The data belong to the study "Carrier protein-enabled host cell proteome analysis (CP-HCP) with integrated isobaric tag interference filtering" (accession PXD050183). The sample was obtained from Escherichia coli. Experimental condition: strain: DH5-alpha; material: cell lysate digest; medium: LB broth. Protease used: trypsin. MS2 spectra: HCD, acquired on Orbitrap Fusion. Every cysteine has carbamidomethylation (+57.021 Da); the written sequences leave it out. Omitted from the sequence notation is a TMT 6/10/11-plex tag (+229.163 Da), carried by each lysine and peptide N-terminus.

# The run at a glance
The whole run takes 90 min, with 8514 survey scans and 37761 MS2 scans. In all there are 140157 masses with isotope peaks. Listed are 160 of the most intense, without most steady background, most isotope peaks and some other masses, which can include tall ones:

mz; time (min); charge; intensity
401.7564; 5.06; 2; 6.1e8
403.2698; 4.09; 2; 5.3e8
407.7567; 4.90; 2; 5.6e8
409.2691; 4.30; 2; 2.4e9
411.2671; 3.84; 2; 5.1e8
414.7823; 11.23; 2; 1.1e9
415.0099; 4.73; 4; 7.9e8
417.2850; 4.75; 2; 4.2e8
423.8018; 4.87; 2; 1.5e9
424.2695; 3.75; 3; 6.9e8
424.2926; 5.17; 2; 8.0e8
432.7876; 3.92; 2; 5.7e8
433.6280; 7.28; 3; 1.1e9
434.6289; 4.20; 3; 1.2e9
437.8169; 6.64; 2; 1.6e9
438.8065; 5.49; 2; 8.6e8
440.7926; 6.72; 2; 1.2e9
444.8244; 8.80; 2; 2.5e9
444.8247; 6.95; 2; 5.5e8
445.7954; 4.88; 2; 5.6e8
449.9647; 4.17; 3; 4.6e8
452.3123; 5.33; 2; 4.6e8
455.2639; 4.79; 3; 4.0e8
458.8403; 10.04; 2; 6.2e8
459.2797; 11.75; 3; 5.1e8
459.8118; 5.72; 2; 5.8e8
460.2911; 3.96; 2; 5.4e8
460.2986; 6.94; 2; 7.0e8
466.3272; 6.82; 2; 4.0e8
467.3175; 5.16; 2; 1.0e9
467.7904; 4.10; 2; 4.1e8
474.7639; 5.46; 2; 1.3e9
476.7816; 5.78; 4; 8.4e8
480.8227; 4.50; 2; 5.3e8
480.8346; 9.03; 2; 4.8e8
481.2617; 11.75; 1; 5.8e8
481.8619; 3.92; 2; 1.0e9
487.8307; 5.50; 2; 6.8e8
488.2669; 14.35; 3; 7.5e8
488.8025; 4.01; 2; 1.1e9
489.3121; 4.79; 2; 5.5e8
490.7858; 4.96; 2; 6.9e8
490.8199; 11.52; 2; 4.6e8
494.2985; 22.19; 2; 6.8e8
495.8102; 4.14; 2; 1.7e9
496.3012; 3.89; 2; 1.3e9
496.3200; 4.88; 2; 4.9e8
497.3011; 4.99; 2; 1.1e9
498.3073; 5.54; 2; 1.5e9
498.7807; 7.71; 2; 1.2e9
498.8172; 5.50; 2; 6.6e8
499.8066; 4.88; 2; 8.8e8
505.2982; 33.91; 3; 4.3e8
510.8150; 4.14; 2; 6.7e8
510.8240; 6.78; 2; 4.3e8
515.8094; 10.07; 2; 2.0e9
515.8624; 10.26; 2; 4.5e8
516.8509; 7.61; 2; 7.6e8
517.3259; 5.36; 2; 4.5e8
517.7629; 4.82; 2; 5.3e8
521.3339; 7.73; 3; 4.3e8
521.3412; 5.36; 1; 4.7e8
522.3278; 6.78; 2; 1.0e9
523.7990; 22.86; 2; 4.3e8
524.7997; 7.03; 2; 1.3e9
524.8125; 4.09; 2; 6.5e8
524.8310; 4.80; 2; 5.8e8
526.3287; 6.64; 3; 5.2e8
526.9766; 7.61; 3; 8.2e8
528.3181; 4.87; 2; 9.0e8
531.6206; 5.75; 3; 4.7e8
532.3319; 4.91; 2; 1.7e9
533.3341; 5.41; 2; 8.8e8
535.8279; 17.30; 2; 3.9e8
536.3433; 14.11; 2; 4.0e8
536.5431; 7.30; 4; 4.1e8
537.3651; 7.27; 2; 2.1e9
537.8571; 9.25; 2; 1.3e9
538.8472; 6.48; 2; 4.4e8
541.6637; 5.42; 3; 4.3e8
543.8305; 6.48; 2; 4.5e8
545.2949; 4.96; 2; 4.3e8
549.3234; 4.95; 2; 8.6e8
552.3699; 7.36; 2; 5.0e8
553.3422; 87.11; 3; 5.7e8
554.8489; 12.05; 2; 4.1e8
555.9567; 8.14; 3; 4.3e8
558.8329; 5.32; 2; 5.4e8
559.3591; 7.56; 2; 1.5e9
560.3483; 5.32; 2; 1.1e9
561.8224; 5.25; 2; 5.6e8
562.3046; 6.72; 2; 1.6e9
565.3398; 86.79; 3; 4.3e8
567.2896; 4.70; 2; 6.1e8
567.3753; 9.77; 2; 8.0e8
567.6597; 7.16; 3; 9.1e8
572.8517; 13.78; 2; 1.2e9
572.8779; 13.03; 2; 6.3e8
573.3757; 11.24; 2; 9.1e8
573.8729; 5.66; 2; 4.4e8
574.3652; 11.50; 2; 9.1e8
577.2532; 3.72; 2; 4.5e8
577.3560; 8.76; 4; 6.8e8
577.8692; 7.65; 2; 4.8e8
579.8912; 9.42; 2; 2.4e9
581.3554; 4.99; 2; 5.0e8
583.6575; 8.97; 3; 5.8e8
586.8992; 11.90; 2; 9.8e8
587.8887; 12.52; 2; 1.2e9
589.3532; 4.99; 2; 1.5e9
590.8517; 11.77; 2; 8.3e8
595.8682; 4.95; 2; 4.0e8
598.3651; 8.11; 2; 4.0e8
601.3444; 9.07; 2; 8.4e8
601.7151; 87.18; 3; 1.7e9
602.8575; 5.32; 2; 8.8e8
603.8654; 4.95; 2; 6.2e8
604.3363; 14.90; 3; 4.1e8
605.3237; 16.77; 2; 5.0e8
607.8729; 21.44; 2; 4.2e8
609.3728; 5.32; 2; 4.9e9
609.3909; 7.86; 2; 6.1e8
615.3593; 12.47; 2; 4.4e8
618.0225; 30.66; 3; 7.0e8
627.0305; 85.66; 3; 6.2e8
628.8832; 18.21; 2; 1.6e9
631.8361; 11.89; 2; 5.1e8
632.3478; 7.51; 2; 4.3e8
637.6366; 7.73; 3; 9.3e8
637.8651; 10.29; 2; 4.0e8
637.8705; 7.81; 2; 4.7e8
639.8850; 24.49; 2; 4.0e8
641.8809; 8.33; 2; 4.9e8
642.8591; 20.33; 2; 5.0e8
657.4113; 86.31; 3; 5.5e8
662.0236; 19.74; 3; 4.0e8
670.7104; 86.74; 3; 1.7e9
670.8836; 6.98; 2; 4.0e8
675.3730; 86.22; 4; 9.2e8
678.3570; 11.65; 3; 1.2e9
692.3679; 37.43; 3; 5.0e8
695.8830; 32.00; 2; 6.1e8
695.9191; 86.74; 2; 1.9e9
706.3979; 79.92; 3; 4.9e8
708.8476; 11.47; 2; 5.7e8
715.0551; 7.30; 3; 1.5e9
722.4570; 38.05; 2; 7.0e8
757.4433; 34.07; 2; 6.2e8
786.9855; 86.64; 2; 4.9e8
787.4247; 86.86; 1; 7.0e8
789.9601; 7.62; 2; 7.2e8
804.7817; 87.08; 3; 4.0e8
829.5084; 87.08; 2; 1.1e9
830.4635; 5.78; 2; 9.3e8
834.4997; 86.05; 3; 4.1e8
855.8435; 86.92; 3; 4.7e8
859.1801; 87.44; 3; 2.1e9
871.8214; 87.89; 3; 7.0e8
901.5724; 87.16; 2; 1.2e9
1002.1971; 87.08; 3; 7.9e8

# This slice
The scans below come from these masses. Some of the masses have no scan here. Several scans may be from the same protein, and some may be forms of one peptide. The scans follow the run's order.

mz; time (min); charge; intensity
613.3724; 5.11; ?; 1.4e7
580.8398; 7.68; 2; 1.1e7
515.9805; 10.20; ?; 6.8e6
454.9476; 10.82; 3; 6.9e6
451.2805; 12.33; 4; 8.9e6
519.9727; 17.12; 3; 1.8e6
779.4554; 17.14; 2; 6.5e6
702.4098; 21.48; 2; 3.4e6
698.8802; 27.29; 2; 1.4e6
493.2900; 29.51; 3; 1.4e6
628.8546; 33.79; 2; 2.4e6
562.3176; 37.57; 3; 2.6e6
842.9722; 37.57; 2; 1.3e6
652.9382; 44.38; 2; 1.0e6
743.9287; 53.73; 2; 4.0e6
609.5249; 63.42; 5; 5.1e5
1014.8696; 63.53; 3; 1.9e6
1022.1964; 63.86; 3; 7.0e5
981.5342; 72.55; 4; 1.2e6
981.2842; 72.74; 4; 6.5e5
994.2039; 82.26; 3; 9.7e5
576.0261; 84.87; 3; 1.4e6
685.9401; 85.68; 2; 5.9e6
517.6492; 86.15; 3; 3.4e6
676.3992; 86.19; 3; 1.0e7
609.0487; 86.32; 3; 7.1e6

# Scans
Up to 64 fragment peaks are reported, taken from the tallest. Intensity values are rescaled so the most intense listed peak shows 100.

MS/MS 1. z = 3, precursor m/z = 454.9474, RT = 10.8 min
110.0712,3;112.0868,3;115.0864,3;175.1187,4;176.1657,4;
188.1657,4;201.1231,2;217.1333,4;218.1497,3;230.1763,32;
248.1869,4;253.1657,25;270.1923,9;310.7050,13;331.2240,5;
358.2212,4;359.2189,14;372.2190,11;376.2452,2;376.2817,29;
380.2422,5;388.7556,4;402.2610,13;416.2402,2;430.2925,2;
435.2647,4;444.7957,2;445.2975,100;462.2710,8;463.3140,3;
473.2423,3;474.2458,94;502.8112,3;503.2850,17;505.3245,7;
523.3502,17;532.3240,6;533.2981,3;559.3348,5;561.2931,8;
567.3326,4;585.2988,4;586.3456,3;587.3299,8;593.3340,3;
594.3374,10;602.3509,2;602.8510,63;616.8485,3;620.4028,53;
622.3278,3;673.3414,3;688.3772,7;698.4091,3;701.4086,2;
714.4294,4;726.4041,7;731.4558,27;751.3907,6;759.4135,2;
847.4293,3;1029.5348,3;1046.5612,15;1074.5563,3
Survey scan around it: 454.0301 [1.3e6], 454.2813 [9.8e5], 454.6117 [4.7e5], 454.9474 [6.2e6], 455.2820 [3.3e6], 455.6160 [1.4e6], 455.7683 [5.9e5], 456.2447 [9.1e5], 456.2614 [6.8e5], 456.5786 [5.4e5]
Matches:
  EDLRPFK [0.99]
Source protein: Signal recognition particle receptor FtsY (ftsY, P10121)
Marked peaks: imm. R-NH3 at 112.0868 | y3²⁺ at 310.7050 | a1 at 331.2240 | b1 at 359.2189 | b4²⁺ at 372.2190 | y1 at 376.2817 | y4-NH3²⁺ at 380.2422 | y4²⁺ at 388.7556 | y5²⁺ at 445.2975 | b2 at 474.2458 | y6²⁺ at 502.8112 | y2 at 523.3502 | a3 at 559.3348 | b3 at 587.3299 | y3 at 620.4028 | b4-NH3 at 726.4041

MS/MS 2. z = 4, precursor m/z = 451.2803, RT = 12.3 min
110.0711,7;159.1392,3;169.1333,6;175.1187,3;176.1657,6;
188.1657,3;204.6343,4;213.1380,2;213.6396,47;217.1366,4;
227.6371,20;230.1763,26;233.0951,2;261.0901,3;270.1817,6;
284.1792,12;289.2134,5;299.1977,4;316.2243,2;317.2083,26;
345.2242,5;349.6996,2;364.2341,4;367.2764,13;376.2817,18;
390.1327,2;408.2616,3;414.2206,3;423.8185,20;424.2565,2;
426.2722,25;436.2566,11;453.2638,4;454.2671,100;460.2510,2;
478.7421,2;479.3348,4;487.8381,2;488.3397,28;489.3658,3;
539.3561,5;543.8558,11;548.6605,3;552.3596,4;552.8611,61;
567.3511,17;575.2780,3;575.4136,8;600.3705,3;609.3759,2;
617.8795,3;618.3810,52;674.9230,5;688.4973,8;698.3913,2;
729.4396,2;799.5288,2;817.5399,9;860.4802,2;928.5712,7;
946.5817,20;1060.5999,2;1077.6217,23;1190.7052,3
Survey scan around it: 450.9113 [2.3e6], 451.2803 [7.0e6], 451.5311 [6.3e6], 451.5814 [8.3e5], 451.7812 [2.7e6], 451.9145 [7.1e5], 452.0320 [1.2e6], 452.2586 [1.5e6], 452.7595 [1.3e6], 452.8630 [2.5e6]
Matches:
  SHLMEELKK [0.99]
Source protein: Signal recognition particle receptor FtsY (ftsY, P10121)
Marked peaks: imm. H at 110.0711 | b2²⁺ at 227.6371 | b3²⁺ at 284.1792 | a1 at 289.2134 | b1 at 317.2083 | b4²⁺ at 349.6996 | y2²⁺ at 367.2764 | y1 at 376.2817 | b5²⁺ at 414.2206 | y3²⁺ at 423.8185 | a2 at 426.2722 | b2-H2O at 436.2566 | b2 at 454.2671 | b6²⁺ at 478.7421 | y4-H2O²⁺ at 479.3348 | y4²⁺ at 488.3397 | a3 at 539.3561 | y5-H2O²⁺ at 543.8558 | y5²⁺ at 552.8611 | b3 at 567.3511 | y6-H2O²⁺ at 609.3759 | y6²⁺ at 618.3810 | y7²⁺ at 674.9230 | b4 at 698.3913 | int. EELK at 729.4396

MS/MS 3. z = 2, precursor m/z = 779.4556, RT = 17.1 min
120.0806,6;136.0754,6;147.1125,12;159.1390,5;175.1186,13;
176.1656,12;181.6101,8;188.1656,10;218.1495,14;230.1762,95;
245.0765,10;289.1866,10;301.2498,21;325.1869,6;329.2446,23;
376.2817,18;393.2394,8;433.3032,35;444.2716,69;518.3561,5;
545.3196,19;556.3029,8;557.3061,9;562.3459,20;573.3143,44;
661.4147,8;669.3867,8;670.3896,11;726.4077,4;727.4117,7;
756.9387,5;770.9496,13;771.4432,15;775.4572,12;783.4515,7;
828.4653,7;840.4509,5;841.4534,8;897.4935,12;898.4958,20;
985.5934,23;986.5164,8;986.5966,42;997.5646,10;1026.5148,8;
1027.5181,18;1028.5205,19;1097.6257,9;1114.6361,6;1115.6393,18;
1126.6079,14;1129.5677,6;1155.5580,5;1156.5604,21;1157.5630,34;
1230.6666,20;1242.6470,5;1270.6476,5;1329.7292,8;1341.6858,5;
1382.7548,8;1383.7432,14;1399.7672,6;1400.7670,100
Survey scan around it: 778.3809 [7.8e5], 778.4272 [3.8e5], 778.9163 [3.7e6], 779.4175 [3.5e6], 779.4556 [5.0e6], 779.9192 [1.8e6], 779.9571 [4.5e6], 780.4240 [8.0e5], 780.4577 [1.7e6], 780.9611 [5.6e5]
Matches:
  VDEPLNVEGK [0.99]
Source protein: Signal recognition particle receptor FtsY (ftsY, P10121)
Marked peaks: a1 at 301.2498 | b1 at 329.2446 | y1 at 376.2817 | y2 at 433.3032 | b2 at 444.2716 | a3 at 545.3196 | y3 at 562.3459 | b3 at 573.3143 | y4 at 661.4147 | precursor-NH3²⁺ at 770.9496 | y5 at 775.4572 | b5 at 783.4515 | b6 at 897.4935 | y7 at 985.5934 | y8-NH3 at 1097.6257 | y8 at 1114.6361

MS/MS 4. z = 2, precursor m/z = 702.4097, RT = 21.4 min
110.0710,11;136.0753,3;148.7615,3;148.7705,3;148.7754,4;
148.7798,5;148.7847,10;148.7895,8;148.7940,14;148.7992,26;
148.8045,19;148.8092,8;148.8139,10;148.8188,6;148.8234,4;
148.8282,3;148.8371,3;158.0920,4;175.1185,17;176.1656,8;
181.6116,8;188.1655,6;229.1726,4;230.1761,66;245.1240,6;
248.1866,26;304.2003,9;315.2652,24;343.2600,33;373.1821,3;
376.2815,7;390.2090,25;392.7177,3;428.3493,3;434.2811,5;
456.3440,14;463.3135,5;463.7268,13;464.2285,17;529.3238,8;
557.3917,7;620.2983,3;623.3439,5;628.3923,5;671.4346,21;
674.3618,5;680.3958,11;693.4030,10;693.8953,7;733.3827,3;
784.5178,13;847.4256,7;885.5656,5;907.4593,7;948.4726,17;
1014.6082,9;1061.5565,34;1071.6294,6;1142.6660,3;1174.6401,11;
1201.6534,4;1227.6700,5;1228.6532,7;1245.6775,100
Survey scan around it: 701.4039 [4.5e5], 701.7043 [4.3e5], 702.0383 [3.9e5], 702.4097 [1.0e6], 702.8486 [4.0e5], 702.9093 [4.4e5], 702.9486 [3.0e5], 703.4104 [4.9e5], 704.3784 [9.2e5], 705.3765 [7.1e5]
Matches:
  IITNLTEGASR [0.99]
Source protein: Signal recognition particle receptor FtsY (ftsY, P10121)
Marked peaks: y1-NH3 at 158.0920 | y1 at 175.1185 | y2-NH3 at 245.1240 | a1 at 315.2652 | b1 at 343.2600 | y4-NH3 at 373.1821 | y4 at 390.2090 | a2 at 428.3493 | b2 at 456.3440 | b3 at 557.3917 | y6 at 620.2983 | b4 at 671.4346 | precursor-H2O²⁺ at 693.4030 | precursor-NH3²⁺ at 693.8953 | y7 at 733.3827 | b5 at 784.5178 | y8 at 847.4256 | b6 at 885.5656 | y9 at 948.4726 | b7 at 1014.6082 | y10 at 1061.5565 | b8 at 1071.6294 | b9 at 1142.6660

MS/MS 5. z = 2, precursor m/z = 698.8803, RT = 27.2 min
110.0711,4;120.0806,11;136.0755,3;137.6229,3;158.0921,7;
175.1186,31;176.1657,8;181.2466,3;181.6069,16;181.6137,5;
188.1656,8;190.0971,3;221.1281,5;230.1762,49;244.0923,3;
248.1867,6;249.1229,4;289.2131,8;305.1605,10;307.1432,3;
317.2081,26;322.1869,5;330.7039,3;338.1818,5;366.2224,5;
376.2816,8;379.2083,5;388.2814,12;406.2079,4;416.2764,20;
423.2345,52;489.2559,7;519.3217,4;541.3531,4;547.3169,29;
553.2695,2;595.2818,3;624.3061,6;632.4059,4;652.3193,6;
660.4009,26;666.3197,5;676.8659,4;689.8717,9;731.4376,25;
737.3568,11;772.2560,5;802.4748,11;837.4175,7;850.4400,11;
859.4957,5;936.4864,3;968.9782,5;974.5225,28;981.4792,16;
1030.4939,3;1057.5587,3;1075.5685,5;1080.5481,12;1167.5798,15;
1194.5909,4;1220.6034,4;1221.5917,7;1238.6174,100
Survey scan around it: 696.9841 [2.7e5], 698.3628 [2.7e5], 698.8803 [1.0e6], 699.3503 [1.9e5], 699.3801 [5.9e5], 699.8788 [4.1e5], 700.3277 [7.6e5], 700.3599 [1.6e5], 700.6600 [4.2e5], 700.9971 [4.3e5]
Matches:
  SVMLAAGDTFR [0.99]
Source protein: Signal recognition particle receptor FtsY (ftsY, P10121)
Marked peaks: imm. F at 120.0806 | y1-NH3 at 158.0921 | y1 at 175.1186 | int. TF-CO at 221.1281 | int. AGD at 244.0923 | int. TF at 249.1229 | a1 at 289.2131 | y2-NH3 at 305.1605 | b1 at 317.2081 | y2 at 322.1869 | a2 at 388.2814 | y3-NH3 at 406.2079 | b2 at 416.2764 | y3 at 423.2345 | a3 at 519.3217 | b3 at 547.3169 | y5 at 595.2818 | b4 at 660.4009 | y6 at 666.3197 | precursor-H2O²⁺ at 689.8717 | b5 at 731.4376 | y7 at 737.3568 | b6 at 802.4748 | y8 at 850.4400 | b7 at 859.4957 | b8 at 974.5225 | y9 at 981.4792 | b9-H2O at 1057.5587 | b9 at 1075.5685 | y10 at 1080.5481

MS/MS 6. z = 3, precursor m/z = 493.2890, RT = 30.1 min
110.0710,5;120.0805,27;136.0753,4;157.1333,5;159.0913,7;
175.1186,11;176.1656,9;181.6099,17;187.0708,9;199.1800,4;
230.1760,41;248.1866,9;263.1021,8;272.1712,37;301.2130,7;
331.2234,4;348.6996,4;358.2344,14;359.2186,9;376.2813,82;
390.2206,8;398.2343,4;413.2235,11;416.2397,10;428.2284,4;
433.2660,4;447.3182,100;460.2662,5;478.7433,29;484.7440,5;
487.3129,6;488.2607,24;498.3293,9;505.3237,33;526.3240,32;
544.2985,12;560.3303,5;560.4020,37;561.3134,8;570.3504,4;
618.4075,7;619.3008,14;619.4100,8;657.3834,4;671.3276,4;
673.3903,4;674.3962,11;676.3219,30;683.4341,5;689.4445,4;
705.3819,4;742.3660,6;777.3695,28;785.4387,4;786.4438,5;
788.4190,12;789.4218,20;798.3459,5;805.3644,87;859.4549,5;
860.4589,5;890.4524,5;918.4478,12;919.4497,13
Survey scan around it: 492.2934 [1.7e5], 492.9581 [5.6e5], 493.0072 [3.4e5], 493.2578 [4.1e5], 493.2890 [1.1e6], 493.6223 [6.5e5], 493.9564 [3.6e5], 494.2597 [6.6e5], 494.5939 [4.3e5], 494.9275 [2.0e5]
Matches:
  EEMGEILAK [0.99]
Source protein: Signal recognition particle receptor FtsY (ftsY, P10121)
Marked peaks: a1 at 331.2234 | b1 at 359.2186 | y1 at 376.2813 | y2 at 447.3182 | a2 at 460.2662 | b2 at 488.2607 | y8²⁺ at 560.3303 | y3 at 560.4020 | b3 at 619.3008 | b4 at 676.3219 | a5 at 777.3695 | b5 at 805.3644 | a6 at 890.4524 | b6 at 918.4478 | b6 iso1 at 919.4497

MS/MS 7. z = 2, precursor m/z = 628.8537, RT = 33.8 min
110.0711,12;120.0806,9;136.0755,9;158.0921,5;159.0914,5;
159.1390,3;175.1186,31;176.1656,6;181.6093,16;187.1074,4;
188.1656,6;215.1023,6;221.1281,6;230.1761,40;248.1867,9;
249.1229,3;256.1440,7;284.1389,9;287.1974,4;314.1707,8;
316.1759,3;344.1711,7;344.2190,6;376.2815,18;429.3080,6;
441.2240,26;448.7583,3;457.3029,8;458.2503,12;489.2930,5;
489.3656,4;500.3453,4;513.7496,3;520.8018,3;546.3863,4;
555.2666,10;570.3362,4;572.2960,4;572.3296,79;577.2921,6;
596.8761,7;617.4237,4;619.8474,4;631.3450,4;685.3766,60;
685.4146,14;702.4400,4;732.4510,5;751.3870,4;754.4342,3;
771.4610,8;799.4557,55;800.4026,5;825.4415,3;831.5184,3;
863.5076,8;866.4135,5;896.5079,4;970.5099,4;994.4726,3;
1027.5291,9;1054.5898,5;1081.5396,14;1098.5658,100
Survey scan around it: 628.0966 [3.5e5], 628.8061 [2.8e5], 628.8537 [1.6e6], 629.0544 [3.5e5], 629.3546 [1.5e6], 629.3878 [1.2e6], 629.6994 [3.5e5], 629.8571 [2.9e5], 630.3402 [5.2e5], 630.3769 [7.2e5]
Matches:
  GGLDINPWR [0.99]
Source protein: NADPH-dependent 7-cyano-7-deazaguanine reductase (queF, Q8X6S9)
Marked peaks: y1-NH3 at 158.0921 | imm. W at 159.0914 | y1 at 175.1186 | int. PW-CO at 256.1440 | int. PW at 284.1389 | b1 at 287.1974 | y2-NH3 at 344.1711 | b2 at 344.2190 | a3 at 429.3080 | y3-NH3 at 441.2240 | b3 at 457.3029 | y3 at 458.2503 | y4-NH3 at 555.2666 | y4 at 572.2960 | b4 at 572.3296 | precursor-H2O²⁺ at 619.8474 | y5 at 685.3766 | b5 at 685.4146 | a6 at 771.4610 | b6 at 799.4557 | y6 at 800.4026 | b7 at 896.5079 | y8 at 970.5099

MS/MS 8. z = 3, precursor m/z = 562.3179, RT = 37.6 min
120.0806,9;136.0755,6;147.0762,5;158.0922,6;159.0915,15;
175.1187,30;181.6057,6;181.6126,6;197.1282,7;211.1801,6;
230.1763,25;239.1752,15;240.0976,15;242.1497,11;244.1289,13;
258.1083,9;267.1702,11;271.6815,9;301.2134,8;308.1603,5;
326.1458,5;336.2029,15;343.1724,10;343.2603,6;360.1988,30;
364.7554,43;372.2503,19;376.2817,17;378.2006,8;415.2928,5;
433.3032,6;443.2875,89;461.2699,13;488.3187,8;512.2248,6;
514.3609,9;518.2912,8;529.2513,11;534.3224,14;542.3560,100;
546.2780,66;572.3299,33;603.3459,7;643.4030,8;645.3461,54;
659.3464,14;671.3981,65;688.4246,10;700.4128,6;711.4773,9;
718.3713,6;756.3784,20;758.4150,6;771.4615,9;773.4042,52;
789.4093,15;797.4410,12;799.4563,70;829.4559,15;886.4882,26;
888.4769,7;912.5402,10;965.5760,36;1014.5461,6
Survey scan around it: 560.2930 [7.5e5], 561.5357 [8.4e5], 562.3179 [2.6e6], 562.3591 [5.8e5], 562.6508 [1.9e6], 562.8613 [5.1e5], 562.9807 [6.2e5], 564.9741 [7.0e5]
Matches:
  AAAVEQLQVWGQR [0.99]
Source protein: Signal recognition particle receptor FtsY (ftsY, P10121)
Marked peaks: y1-NH3 at 158.0922 | imm. W at 159.0915 | y1 at 175.1187 | int. EQ-H2O at 240.0976 | int. QL at 242.1497 | int. EQ at 258.1083 | y3-NH3 at 343.1724 | y3 at 360.1988 | y4-NH3 at 529.2513 | y4 at 546.2780 | y5 at 645.3461 | b5 at 671.3981 | y6-NH3 at 756.3784 | y6 at 773.4042 | b6 at 799.4563 | y7 at 886.4882 | b7 at 912.5402 | y8 at 1014.5461

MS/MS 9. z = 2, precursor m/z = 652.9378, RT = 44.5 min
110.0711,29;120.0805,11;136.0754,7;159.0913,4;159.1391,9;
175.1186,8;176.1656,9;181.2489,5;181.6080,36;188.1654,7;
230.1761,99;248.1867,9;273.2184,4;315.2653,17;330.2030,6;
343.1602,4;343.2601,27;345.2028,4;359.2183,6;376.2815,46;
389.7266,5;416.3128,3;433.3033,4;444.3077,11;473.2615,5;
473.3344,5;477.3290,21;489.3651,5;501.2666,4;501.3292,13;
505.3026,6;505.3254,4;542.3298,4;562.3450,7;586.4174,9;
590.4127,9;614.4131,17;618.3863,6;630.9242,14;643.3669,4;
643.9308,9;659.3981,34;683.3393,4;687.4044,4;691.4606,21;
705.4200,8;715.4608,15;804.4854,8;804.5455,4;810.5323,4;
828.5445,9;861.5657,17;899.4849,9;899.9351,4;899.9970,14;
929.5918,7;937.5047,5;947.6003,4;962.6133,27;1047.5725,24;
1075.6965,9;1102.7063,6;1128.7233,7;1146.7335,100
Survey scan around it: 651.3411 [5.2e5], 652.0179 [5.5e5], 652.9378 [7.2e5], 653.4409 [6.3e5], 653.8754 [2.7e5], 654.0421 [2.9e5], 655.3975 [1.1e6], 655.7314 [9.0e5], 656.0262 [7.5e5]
Matches:
  LTGITLTK [0.99]
Source protein: Signal recognition particle receptor FtsY (ftsY, P10121)
Marked peaks: a1 at 315.2653 | b1 at 343.2601 | y1 at 376.2815 | a2 at 416.3128 | b2 at 444.3077 | a3 at 473.3344 | y2 at 477.3290 | b3 at 501.3292 | a4 at 586.4174 | y3 at 590.4127 | b4 at 614.4131 | precursor-H2O²⁺ at 643.9308 | y4 at 691.4606 | b5 at 715.4608 | y5 at 804.5455 | b6-H2O at 810.5323 | b6 at 828.5445 | y6 at 861.5657 | b7 at 929.5918 | y7 at 962.6133

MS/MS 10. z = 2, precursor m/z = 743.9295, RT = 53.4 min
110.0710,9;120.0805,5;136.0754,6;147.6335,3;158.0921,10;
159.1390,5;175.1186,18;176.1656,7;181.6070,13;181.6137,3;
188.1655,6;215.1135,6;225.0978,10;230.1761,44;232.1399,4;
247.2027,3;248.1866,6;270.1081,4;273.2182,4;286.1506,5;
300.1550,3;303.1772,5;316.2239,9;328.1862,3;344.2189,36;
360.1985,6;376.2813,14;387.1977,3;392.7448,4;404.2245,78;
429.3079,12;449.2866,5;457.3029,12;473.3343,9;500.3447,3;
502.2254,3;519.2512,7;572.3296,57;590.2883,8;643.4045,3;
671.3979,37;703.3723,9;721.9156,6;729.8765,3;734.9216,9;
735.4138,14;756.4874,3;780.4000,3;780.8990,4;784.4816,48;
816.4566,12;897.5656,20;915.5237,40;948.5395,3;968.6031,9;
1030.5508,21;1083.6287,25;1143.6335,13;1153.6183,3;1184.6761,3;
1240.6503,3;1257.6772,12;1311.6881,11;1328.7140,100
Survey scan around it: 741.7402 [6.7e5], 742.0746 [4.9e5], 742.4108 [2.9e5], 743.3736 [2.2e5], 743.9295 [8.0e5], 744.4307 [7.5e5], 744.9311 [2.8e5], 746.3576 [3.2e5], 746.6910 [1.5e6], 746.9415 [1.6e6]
Matches:
  NIDVLIADTAGR [0.99]
Source protein: Signal recognition particle receptor FtsY (ftsY, P10121)
Marked peaks: y1-NH3 at 158.0921 | y1 at 175.1186 | y2-NH3 at 215.1135 | y2 at 232.1399 | y3-NH3 at 286.1506 | int. IAD at 300.1550 | y3 at 303.1772 | int. IDV at 328.1862 | y4-NH3 at 387.1977 | y4 at 404.2245 | y5-NH3 at 502.2254 | y5 at 519.2512 | b3 at 572.3296 | y6 at 590.2883 | b4 at 671.3979 | y7 at 703.3723 | precursor-H2O²⁺ at 734.9216 | precursor-NH3²⁺ at 735.4138 | b5 at 784.4816 | y8 at 816.4566 | b6 at 897.5656 | y9 at 915.5237 | b7 at 968.6031 | y10 at 1030.5508 | b8 at 1083.6287 | y11 at 1143.6335 | b9 at 1184.6761

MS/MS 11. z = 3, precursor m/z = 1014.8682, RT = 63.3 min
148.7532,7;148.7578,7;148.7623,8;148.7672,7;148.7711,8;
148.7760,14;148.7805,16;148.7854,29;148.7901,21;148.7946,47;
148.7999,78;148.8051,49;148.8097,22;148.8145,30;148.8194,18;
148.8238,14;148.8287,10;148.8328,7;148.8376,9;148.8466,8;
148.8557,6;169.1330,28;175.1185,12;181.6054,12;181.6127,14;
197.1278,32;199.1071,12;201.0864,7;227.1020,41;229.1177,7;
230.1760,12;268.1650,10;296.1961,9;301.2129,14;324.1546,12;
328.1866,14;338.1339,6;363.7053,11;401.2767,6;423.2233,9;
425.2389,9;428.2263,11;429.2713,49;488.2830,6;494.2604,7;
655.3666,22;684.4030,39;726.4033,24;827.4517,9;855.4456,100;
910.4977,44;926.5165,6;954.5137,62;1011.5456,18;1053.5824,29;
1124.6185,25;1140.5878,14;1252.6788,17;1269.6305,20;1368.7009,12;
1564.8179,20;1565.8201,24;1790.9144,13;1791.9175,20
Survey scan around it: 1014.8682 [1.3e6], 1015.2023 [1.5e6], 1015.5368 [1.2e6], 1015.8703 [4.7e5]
Matches:
  AQPEAEVVAQPEPVVEETPEPVAIER [0.99]
Source protein: Signal recognition particle receptor FtsY (ftsY, P10121)
Marked peaks: int. PV-CO at 169.1330 | y1 at 175.1185 | int. PV at 197.1278 | int. TP at 199.1071 | int. EA at 201.0864 | int. PE at 227.1020 | int. EV at 229.1177 | int. PVA at 268.1650 | int. PVV at 296.1961 | b1 at 301.2129 | int. PEP at 324.1546 | int. EVV at 328.1866 | a2 at 401.2767 | int. PEPV at 423.2233 | int. EPVV at 425.2389 | b2 at 429.2713 | y4 at 488.2830 | int. PEPVA at 494.2604 | b4 at 655.3666 | y6 at 684.4030 | b5 at 726.4033 | a6 at 827.4517 | b6 at 855.4456 | y8 at 910.4977 | a7 at 926.5165 | b7 at 954.5137 | y9 at 1011.5456 | b8 at 1053.5824 | b9 at 1124.6185 | y10 at 1140.5878 | b10 at 1252.6788 | y11 at 1269.6305 | y12 at 1368.7009 | y14 at 1564.8179 | y14 iso1 at 1565.8201 | y16 at 1790.9144 | y16 iso1 at 1791.9175

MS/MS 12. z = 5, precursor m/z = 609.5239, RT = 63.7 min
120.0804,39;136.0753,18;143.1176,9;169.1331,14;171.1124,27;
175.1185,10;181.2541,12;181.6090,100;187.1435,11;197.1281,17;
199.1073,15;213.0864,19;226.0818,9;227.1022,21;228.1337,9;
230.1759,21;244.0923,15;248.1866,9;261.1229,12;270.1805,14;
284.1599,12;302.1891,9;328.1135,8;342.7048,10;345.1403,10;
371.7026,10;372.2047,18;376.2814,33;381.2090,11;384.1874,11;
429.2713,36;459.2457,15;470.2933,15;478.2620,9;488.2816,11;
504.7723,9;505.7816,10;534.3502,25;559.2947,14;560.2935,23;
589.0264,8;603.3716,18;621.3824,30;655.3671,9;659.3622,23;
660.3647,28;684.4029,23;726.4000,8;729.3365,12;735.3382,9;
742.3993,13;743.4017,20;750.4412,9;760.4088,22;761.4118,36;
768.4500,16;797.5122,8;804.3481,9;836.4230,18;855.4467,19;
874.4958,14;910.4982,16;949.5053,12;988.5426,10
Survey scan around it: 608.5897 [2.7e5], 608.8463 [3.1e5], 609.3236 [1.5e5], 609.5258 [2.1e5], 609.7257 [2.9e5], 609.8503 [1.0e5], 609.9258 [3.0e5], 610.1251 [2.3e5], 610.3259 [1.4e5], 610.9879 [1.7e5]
Matches:
  AQPEAEVVAQPEPVVEETPEPVAIER selected as M+1 [0.60]
  AQPEAEVVAQ(+0.98)PEPVVEETPEPVAIER [0.30]
Deamidation and a 13C precursor both add about 1 Da.
Source protein: Signal recognition particle receptor FtsY (ftsY, P10121)
Marked peaks for the first candidate: y1 at 175.1185 | y6²⁺ at 342.7048 | y4 at 488.2816 | b4 at 655.3671 | y6 at 684.4029 | b5 at 726.4000 | b6 at 855.4467 | y8 at 910.4982

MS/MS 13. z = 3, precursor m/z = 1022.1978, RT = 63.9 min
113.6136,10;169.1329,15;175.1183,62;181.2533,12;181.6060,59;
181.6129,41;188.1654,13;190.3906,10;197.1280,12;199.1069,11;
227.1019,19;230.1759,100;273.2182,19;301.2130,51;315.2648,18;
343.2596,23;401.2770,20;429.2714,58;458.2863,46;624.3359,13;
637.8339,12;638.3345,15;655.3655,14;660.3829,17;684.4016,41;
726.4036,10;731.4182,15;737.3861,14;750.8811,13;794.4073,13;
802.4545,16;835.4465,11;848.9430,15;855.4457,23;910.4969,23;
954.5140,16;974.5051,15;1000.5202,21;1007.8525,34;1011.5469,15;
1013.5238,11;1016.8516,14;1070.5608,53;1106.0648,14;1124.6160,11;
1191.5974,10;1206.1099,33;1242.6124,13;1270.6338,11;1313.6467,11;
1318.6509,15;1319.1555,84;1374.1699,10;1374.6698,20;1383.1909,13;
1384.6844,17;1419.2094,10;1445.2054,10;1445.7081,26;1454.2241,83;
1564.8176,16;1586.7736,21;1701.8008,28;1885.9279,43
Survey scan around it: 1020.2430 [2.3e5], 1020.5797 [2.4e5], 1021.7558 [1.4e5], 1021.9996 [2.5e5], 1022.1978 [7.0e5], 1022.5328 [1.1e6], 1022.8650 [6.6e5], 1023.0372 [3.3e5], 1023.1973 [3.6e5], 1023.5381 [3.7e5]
Matches:
  AQPEAEVVAQPEPVVEETPEPVAIER with a sodium ion in place of a proton (+21.982 Da) (unlocalised) [0.40]
Source protein: Signal recognition particle receptor FtsY (ftsY, P10121), if the peptide is right
Marked peaks: y1 at 175.1183 | b1 at 301.2130 | a2 at 401.2770 | b2 at 429.2714 | b4-NH3 at 638.3345 | b4 at 655.3655 | y6 at 684.4016 | b5 at 726.4036 | b6 at 855.4457 | y8 at 910.4969 | b7 at 954.5140 | y9 at 1011.5469 | b9 at 1124.6160 | y24²⁺ at 1318.6509 | y25-NH3²⁺ at 1374.1699 | y25-NH3²⁺ iso1 at 1374.6698 | y14 at 1564.8176

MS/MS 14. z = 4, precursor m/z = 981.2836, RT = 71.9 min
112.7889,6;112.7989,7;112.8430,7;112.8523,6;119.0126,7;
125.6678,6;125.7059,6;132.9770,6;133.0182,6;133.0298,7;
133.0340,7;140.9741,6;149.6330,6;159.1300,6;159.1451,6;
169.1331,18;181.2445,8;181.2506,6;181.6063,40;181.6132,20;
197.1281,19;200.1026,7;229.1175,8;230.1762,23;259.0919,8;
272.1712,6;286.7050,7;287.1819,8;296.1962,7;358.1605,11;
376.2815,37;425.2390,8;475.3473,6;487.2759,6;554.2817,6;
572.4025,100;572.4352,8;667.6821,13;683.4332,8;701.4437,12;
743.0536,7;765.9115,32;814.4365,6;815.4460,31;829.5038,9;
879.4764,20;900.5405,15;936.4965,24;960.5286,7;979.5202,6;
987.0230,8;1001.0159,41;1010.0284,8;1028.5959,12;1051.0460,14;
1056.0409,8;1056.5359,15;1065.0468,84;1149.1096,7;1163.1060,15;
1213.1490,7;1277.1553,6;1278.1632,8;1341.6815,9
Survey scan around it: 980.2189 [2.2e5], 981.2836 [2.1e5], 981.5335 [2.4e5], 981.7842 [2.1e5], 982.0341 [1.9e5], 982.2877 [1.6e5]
Matches:
  EQTPEKETEVQNEQPVVEEIVQAQEPVK [0.99]
Source protein: Signal recognition particle receptor FtsY (ftsY, P10121)
Marked peaks: int. PV-CO at 169.1331 | int. PV at 197.1281 | int. QA at 200.1026 | int. EV at 229.1175 | int. EE at 259.0919 | y3²⁺ at 286.7050 | int. PVV at 296.1962 | int. VEE at 358.1605 | y1 at 376.2815 | int. PVVE at 425.2390 | y2 at 475.3473 | b2 at 487.2759 | int. PVVEE at 554.2817 | y3 at 572.4025 | y4-H2O at 683.4332 | y4 at 701.4437 | b9²⁺ at 765.9115 | b10²⁺ at 815.4460 | y5 at 829.5038 | b11²⁺ at 879.4764 | y6 at 900.5405 | b12²⁺ at 936.4965 | b13²⁺ at 1001.0159 | y7 at 1028.5959 | b14-H2O²⁺ at 1056.0409 | b14-NH3²⁺ at 1056.5359 | b14²⁺ at 1065.0468 | b16²⁺ at 1163.1060 | b18²⁺ at 1277.1553 | b19²⁺ at 1341.6815

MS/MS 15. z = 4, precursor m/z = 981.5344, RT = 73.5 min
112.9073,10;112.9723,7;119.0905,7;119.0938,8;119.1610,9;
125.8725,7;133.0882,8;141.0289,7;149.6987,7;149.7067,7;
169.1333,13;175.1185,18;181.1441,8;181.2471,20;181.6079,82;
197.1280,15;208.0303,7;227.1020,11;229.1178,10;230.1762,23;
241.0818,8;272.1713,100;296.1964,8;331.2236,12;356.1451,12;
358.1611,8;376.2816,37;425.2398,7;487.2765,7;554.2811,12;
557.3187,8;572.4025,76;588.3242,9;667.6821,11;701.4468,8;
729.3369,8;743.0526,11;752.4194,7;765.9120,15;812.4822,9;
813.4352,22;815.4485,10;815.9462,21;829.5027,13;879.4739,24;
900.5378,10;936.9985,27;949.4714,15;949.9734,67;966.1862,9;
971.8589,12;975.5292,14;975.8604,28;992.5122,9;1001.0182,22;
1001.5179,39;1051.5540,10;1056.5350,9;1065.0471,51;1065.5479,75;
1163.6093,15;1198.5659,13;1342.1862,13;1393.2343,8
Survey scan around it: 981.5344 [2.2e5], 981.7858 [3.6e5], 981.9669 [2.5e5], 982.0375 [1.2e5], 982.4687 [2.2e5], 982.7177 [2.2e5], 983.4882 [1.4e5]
Against scan 14, the neutral mass is about 1.00 Da heavier. The peaks in common include scan 14's b9²⁺, b10²⁺, b11²⁺, y1, y3, y4, y5 and y6. Shifted by that mass, divided by the ion's charge: scan 14's b12²⁺ to 936.9985, b13²⁺ to 1001.5179, b14²⁺ to 1065.5479, b16²⁺ to 1163.6093, b19²⁺ to 1342.1862.
Matches:
  EQTPEKETEVQN(+0.98)EQPVVEEIVQAQEPVK [0.75]
  EQTPEKETEVQNEQ(+0.98)PVVEEIVQAQEPVK [0.10]
  EQTPEKETEVQ(+0.98)NEQPVVEEIVQAQEPVK [0.05]
The site of the modification is ambiguous.
Source protein: Signal recognition particle receptor FtsY (ftsY, P10121)
Marked peaks for the first candidate: a1 at 331.2236 | y1 at 376.2816 | b2 at 487.2765 | y3 at 572.4025 | b3 at 588.3242 | y4 at 701.4468 | b9²⁺ at 765.9120 | y5-NH3 at 812.4822 | b10²⁺ at 815.4485 | y5 at 829.5027 | b11²⁺ at 879.4739 | y6 at 900.5378 | b12²⁺ at 936.9985 | b13-H2O²⁺ at 992.5122 | b13²⁺ at 1001.5179 | b14-H2O²⁺ at 1056.5350 | b14²⁺ at 1065.5479 | b16²⁺ at 1163.6093 | b19²⁺ at 1342.1862

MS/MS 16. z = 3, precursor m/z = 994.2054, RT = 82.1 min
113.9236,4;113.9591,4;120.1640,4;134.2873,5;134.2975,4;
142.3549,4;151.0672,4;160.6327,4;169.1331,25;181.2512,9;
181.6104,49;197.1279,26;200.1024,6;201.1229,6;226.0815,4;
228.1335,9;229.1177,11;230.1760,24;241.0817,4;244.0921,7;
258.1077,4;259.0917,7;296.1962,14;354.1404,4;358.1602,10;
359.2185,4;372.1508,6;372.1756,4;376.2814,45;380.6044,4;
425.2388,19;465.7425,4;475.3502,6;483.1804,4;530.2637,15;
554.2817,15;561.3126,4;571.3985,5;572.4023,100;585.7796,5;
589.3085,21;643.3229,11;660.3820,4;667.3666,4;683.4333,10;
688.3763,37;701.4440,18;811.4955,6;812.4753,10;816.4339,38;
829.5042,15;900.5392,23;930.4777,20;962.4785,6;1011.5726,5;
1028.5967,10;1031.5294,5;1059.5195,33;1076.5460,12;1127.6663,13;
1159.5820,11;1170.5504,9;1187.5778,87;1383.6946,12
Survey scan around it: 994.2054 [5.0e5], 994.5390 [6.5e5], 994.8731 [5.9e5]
Against scan 14, the neutral mass is about 941.51 Da lighter. Shared peaks include scan 14's y1, y2, y3, y4, y5, y6 and y7.
Matches:
  ETEVQNEQPVVEEIVQAQEPVK [0.99]
Source protein: Signal recognition particle receptor FtsY (ftsY, P10121)
Marked peaks: int. PV-CO at 169.1331 | int. PV at 197.1279 | int. QA at 200.1024 | int. EV-CO at 201.1229 | int. NE-H2O at 226.0815 | int. VQ at 228.1335 | int. EV at 229.1177 | int. EE-H2O at 241.0817 | int. NE at 244.0921 | int. EQ at 258.1077 | int. EE at 259.0917 | int. PVV at 296.1962 | int. QNE-H2O at 354.1404 | int. VEE at 358.1602 | b1 at 359.2185 | int. QNE at 372.1508 | int. EEI at 372.1756 | y1 at 376.2814 | int. PVVE at 425.2388 | y2 at 475.3502 | int. PVVEE at 554.2817 | a3 at 561.3126 | y3 at 572.4023 | b3 at 589.3085 | a4 at 660.3820 | int. PVVEEI at 667.3666 | y4-H2O at 683.4333 | b4 at 688.3763 | y4 at 701.4440 | y5-H2O at 811.4955 | y5-NH3 at 812.4753 | b5 at 816.4339 | y5 at 829.5042 | y6 at 900.5392 | b6 at 930.4777 | y7-NH3 at 1011.5726 | y7 at 1028.5967 | a7 at 1031.5294 | b7 at 1059.5195 | y8 at 1127.6663 | a8 at 1159.5820 | b8-NH3 at 1170.5504 | b8 at 1187.5778 | b10 at 1383.6946

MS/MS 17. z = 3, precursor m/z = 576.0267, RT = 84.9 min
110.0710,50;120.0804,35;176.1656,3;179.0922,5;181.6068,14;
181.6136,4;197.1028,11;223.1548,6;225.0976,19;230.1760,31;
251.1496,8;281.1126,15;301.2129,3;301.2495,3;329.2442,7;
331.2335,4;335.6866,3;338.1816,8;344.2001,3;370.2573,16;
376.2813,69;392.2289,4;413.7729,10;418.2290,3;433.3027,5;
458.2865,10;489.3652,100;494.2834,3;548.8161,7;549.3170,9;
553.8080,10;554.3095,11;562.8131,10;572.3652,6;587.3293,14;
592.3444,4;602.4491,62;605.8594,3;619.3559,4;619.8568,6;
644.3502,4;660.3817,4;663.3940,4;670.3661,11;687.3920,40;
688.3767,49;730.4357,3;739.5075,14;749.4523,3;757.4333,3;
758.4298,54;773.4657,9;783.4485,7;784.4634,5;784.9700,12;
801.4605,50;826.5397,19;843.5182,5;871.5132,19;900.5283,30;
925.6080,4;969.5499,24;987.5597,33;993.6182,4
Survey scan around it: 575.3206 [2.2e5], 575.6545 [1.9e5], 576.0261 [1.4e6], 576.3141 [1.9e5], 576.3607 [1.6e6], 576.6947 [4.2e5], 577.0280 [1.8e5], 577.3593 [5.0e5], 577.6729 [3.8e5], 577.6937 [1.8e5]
Matches:
  VEETLVSHLLK [0.99]
Source protein: NADPH-dependent 7-cyano-7-deazaguanine reductase (queF, Q8X6S9)
Marked peaks: imm. H at 110.0710 | int. SH-CO at 197.1028 | int. HL-CO at 223.1548 | int. SH at 225.0976 | int. HL at 251.1496 | a1 at 301.2495 | b1 at 329.2442 | int. SHL at 338.1816 | y4²⁺ at 370.2573 | y1 at 376.2813 | y5²⁺ at 413.7729 | b2 at 458.2865 | y2 at 489.3652 | b8-H2O²⁺ at 553.8080 | b8-H2O²⁺ iso1 at 554.3095 | b8²⁺ at 562.8131 | b3 at 587.3293 | y3 at 602.4491 | b9²⁺ at 619.3559 | b9²⁺ iso1 at 619.8568 | a4 at 660.3817 | b4-H2O at 670.3661 | b4 at 688.3767 | y4 at 739.5075 | a5 at 773.4657 | b5-H2O at 783.4485 | b5 at 801.4605 | y5 at 826.5397 | b6 at 900.5283 | y6 at 925.6080 | b7-H2O at 969.5499 | b7 at 987.5597

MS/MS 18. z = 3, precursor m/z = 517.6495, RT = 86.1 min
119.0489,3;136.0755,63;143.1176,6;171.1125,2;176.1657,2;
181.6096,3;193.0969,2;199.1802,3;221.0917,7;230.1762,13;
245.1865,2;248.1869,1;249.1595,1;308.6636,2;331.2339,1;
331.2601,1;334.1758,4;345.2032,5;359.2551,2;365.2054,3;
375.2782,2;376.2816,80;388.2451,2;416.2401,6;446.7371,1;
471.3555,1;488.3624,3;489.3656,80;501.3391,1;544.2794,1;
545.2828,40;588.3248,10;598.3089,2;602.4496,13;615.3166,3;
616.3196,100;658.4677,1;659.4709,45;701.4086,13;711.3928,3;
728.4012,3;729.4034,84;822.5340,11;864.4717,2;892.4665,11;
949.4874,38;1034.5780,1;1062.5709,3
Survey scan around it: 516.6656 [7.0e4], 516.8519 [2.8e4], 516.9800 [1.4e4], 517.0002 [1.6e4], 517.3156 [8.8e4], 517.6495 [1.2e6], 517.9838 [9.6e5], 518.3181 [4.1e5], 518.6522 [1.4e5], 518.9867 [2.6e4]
Matches:
  DAEALYGLLK [0.99]
Source protein: Signal recognition particle receptor FtsY (ftsY, P10121)
Marked peaks: imm. Y at 136.0755 | int. GL-CO at 143.1176 | int. GL at 171.1125 | y2²⁺ at 245.1865 | b1 at 345.2032 | y1-NH3 at 359.2551 | y1 at 376.2816 | a2 at 388.2451 | b2 at 416.2401 | y2-H2O at 471.3555 | y2 at 489.3656 | b3 at 545.2828 | a4 at 588.3248 | b4-H2O at 598.3089 | y3 at 602.4496 | b4 at 616.3196 | y4 at 659.4709 | a5 at 701.4086 | b5-H2O at 711.3928 | b5 at 729.4034 | y5 at 822.5340 | a6 at 864.4717 | b6 at 892.4665 | b7 at 949.4874 | a8 at 1034.5780 | b8 at 1062.5709

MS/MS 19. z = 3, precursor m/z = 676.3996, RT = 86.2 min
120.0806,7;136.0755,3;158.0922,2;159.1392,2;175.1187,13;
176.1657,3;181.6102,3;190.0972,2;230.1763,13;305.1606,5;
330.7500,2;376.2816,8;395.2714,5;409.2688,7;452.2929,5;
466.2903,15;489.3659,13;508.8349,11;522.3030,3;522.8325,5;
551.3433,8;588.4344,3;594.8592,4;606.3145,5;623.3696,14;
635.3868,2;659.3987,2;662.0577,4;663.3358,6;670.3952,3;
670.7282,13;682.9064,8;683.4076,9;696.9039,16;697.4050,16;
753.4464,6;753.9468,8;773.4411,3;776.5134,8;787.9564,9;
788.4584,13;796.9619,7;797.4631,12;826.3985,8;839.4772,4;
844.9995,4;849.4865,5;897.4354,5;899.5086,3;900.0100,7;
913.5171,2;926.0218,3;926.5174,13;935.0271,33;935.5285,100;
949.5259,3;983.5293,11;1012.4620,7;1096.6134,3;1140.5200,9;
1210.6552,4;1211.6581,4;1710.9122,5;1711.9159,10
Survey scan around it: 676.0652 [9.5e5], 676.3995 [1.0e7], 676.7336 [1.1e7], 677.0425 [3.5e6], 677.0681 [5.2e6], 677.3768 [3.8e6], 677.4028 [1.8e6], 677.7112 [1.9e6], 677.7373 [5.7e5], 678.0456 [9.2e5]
Matches:
  TKENLGSGFISLFR [0.99]
Source protein: Signal recognition particle receptor FtsY (ftsY, P10121)
Marked peaks: imm. F at 120.0806 | y1-NH3 at 158.0922 | y1 at 175.1187 | y2-NH3 at 305.1606 | b3²⁺ at 409.2688 | b4²⁺ at 466.2903 | y4 at 522.3030 | b5²⁺ at 522.8325 | b6²⁺ at 551.3433 | b7²⁺ at 594.8592 | b8²⁺ at 623.3696 | y5 at 635.3868 | precursor-H2O³⁺ at 670.3952 | precursor-NH3³⁺ at 670.7282 | b9²⁺ at 696.9039 | b9²⁺ iso1 at 697.4050 | b10²⁺ at 753.4464 | b10²⁺ iso1 at 753.9468 | b11-H2O²⁺ at 787.9564 | b11-NH3²⁺ at 788.4584 | b11²⁺ at 796.9619 | b11²⁺ iso1 at 797.4631 | y7 at 839.4772 | b12-NH3²⁺ at 844.9995 | y8 at 926.5174 | y9 at 983.5293 | y10 at 1096.6134 | y11 at 1210.6552 | y11 iso1 at 1211.6581

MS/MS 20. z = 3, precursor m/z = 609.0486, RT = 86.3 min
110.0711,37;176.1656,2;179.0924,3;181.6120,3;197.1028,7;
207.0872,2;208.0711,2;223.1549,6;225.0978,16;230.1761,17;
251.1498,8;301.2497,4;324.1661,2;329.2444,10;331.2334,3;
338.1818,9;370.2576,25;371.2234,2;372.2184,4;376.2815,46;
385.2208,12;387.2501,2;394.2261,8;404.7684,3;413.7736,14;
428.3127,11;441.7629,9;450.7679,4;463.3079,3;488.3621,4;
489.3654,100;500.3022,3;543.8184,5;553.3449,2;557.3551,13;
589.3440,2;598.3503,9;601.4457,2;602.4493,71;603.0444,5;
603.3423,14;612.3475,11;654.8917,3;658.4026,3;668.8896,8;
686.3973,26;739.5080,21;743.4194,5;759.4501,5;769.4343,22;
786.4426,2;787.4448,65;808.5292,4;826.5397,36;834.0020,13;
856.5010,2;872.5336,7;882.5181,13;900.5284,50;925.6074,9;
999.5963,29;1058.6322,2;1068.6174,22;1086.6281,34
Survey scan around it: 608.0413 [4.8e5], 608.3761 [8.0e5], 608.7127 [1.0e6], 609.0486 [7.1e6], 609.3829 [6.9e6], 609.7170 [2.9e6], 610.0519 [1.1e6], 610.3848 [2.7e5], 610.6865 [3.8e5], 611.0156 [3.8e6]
Against scan 17, the neutral mass is about 99.07 Da heavier. The peaks in common include scan 17's y1, y2, y3, y4, y4²⁺, y5, y5²⁺ and y6. Shifted by that mass: that scan's b2 to 557.3551 (b3 here), b3 to 686.3973 (b4 here), b4 to 787.4448 (b5 here), b5 to 900.5284 (b6 here), b6 to 999.5963 (b7 here).
Matches:
  VVEETLVSHLLK [0.99]
Source protein: NADPH-dependent 7-cyano-7-deazaguanine reductase (queF, Q8X6S9)
Marked peaks: imm. H at 110.0711 | int. SH-CO at 197.1028 | int. SH-H2O at 207.0872 | int. HL-CO at 223.1549 | int. SH at 225.0978 | int. HL at 251.1498 | a1 at 301.2497 | int. VSH at 324.1661 | b1 at 329.2444 | int. SHL at 338.1818 | y4²⁺ at 370.2576 | y1 at 376.2815 | y5-H2O²⁺ at 404.7684 | y5²⁺ at 413.7736 | b2 at 428.3127 | y6²⁺ at 463.3079 | y2 at 489.3654 | b3 at 557.3551 | y3 at 602.4493 | precursor-H2O³⁺ at 603.0444 | b9-H2O²⁺ at 603.3423 | b9²⁺ at 612.3475 | a4 at 658.4026 | b10²⁺ at 668.8896 | b4 at 686.3973 | y4 at 739.5080 | a5 at 759.4501 | b5-H2O at 769.4343 | b5 at 787.4448 | y5-H2O at 808.5292 | y5 at 826.5397 | a6 at 872.5336 | b6-H2O at 882.5181 | b6 at 900.5284 | y6 at 925.6074 | b7 at 999.5963 | a8 at 1058.6322 | b8-H2O at 1068.6174 | b8 at 1086.6281

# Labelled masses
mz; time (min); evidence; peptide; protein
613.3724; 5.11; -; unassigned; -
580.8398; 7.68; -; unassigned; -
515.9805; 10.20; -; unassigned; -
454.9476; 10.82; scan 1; EDLRPFK; ftsY
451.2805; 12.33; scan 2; SHLMEELKK; ftsY
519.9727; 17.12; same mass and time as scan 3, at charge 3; VDEPLNVEGK; ftsY
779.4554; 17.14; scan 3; VDEPLNVEGK; ftsY
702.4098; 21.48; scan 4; IITNLTEGASR; ftsY
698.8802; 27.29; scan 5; SVMLAAGDTFR; ftsY
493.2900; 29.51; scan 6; EEMGEILAK; ftsY
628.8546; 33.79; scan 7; GGLDINPWR; queF
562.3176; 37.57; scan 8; AAAVEQLQVWGQR; ftsY
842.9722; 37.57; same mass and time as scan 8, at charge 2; AAAVEQLQVWGQR; ftsY
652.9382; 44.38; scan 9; LTGITLTK; ftsY
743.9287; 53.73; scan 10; NIDVLIADTAGR; ftsY
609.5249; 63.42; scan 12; AQPEAEVVAQPEPVVEETPEPVAIER selected as M+1 (uncertain); ftsY
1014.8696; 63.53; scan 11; AQPEAEVVAQPEPVVEETPEPVAIER; ftsY
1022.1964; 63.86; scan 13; AQPEAEVVAQPEPVVEETPEPVAIER and a sodium ion in place of a proton (+21.982 Da), position not fixed by the fragments (only a guess); ftsY, if the peptide is right
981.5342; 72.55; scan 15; EQTPEKETEVQN(+0.98)EQPVVEEIVQAQEPVK (site uncertain); ftsY
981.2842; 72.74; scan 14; EQTPEKETEVQNEQPVVEEIVQAQEPVK; ftsY
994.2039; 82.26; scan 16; ETEVQNEQPVVEEIVQAQEPVK; ftsY
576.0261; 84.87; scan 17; VEETLVSHLLK; queF
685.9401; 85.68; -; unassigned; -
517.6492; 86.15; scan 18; DAEALYGLLK; ftsY
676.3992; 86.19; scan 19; TKENLGSGFISLFR; ftsY
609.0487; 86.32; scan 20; VVEETLVSHLLK; queF

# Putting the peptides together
- Scans 1, 2, 3, 4, 5, 6, 8, 9, 10, 11, 12, 14, 15, 16, 18 and 19: 14 peptides of Signal recognition particle receptor FtsY (ftsY, P10121). These scans cover residues 19-46, 84-109, 206-219, 248-258, 263-291, 323-346, 375-386, 391-399, 440-447 and 478-484 of its 497 residues. Scan 13 may belong here too.
- Scans 7, 17 and 20: 3 peptides of NADPH-dependent 7-cyano-7-deazaguanine reductase (queF, Q8X6S9). These scans cover residues 176-187 and 259-267 of its 282 residues.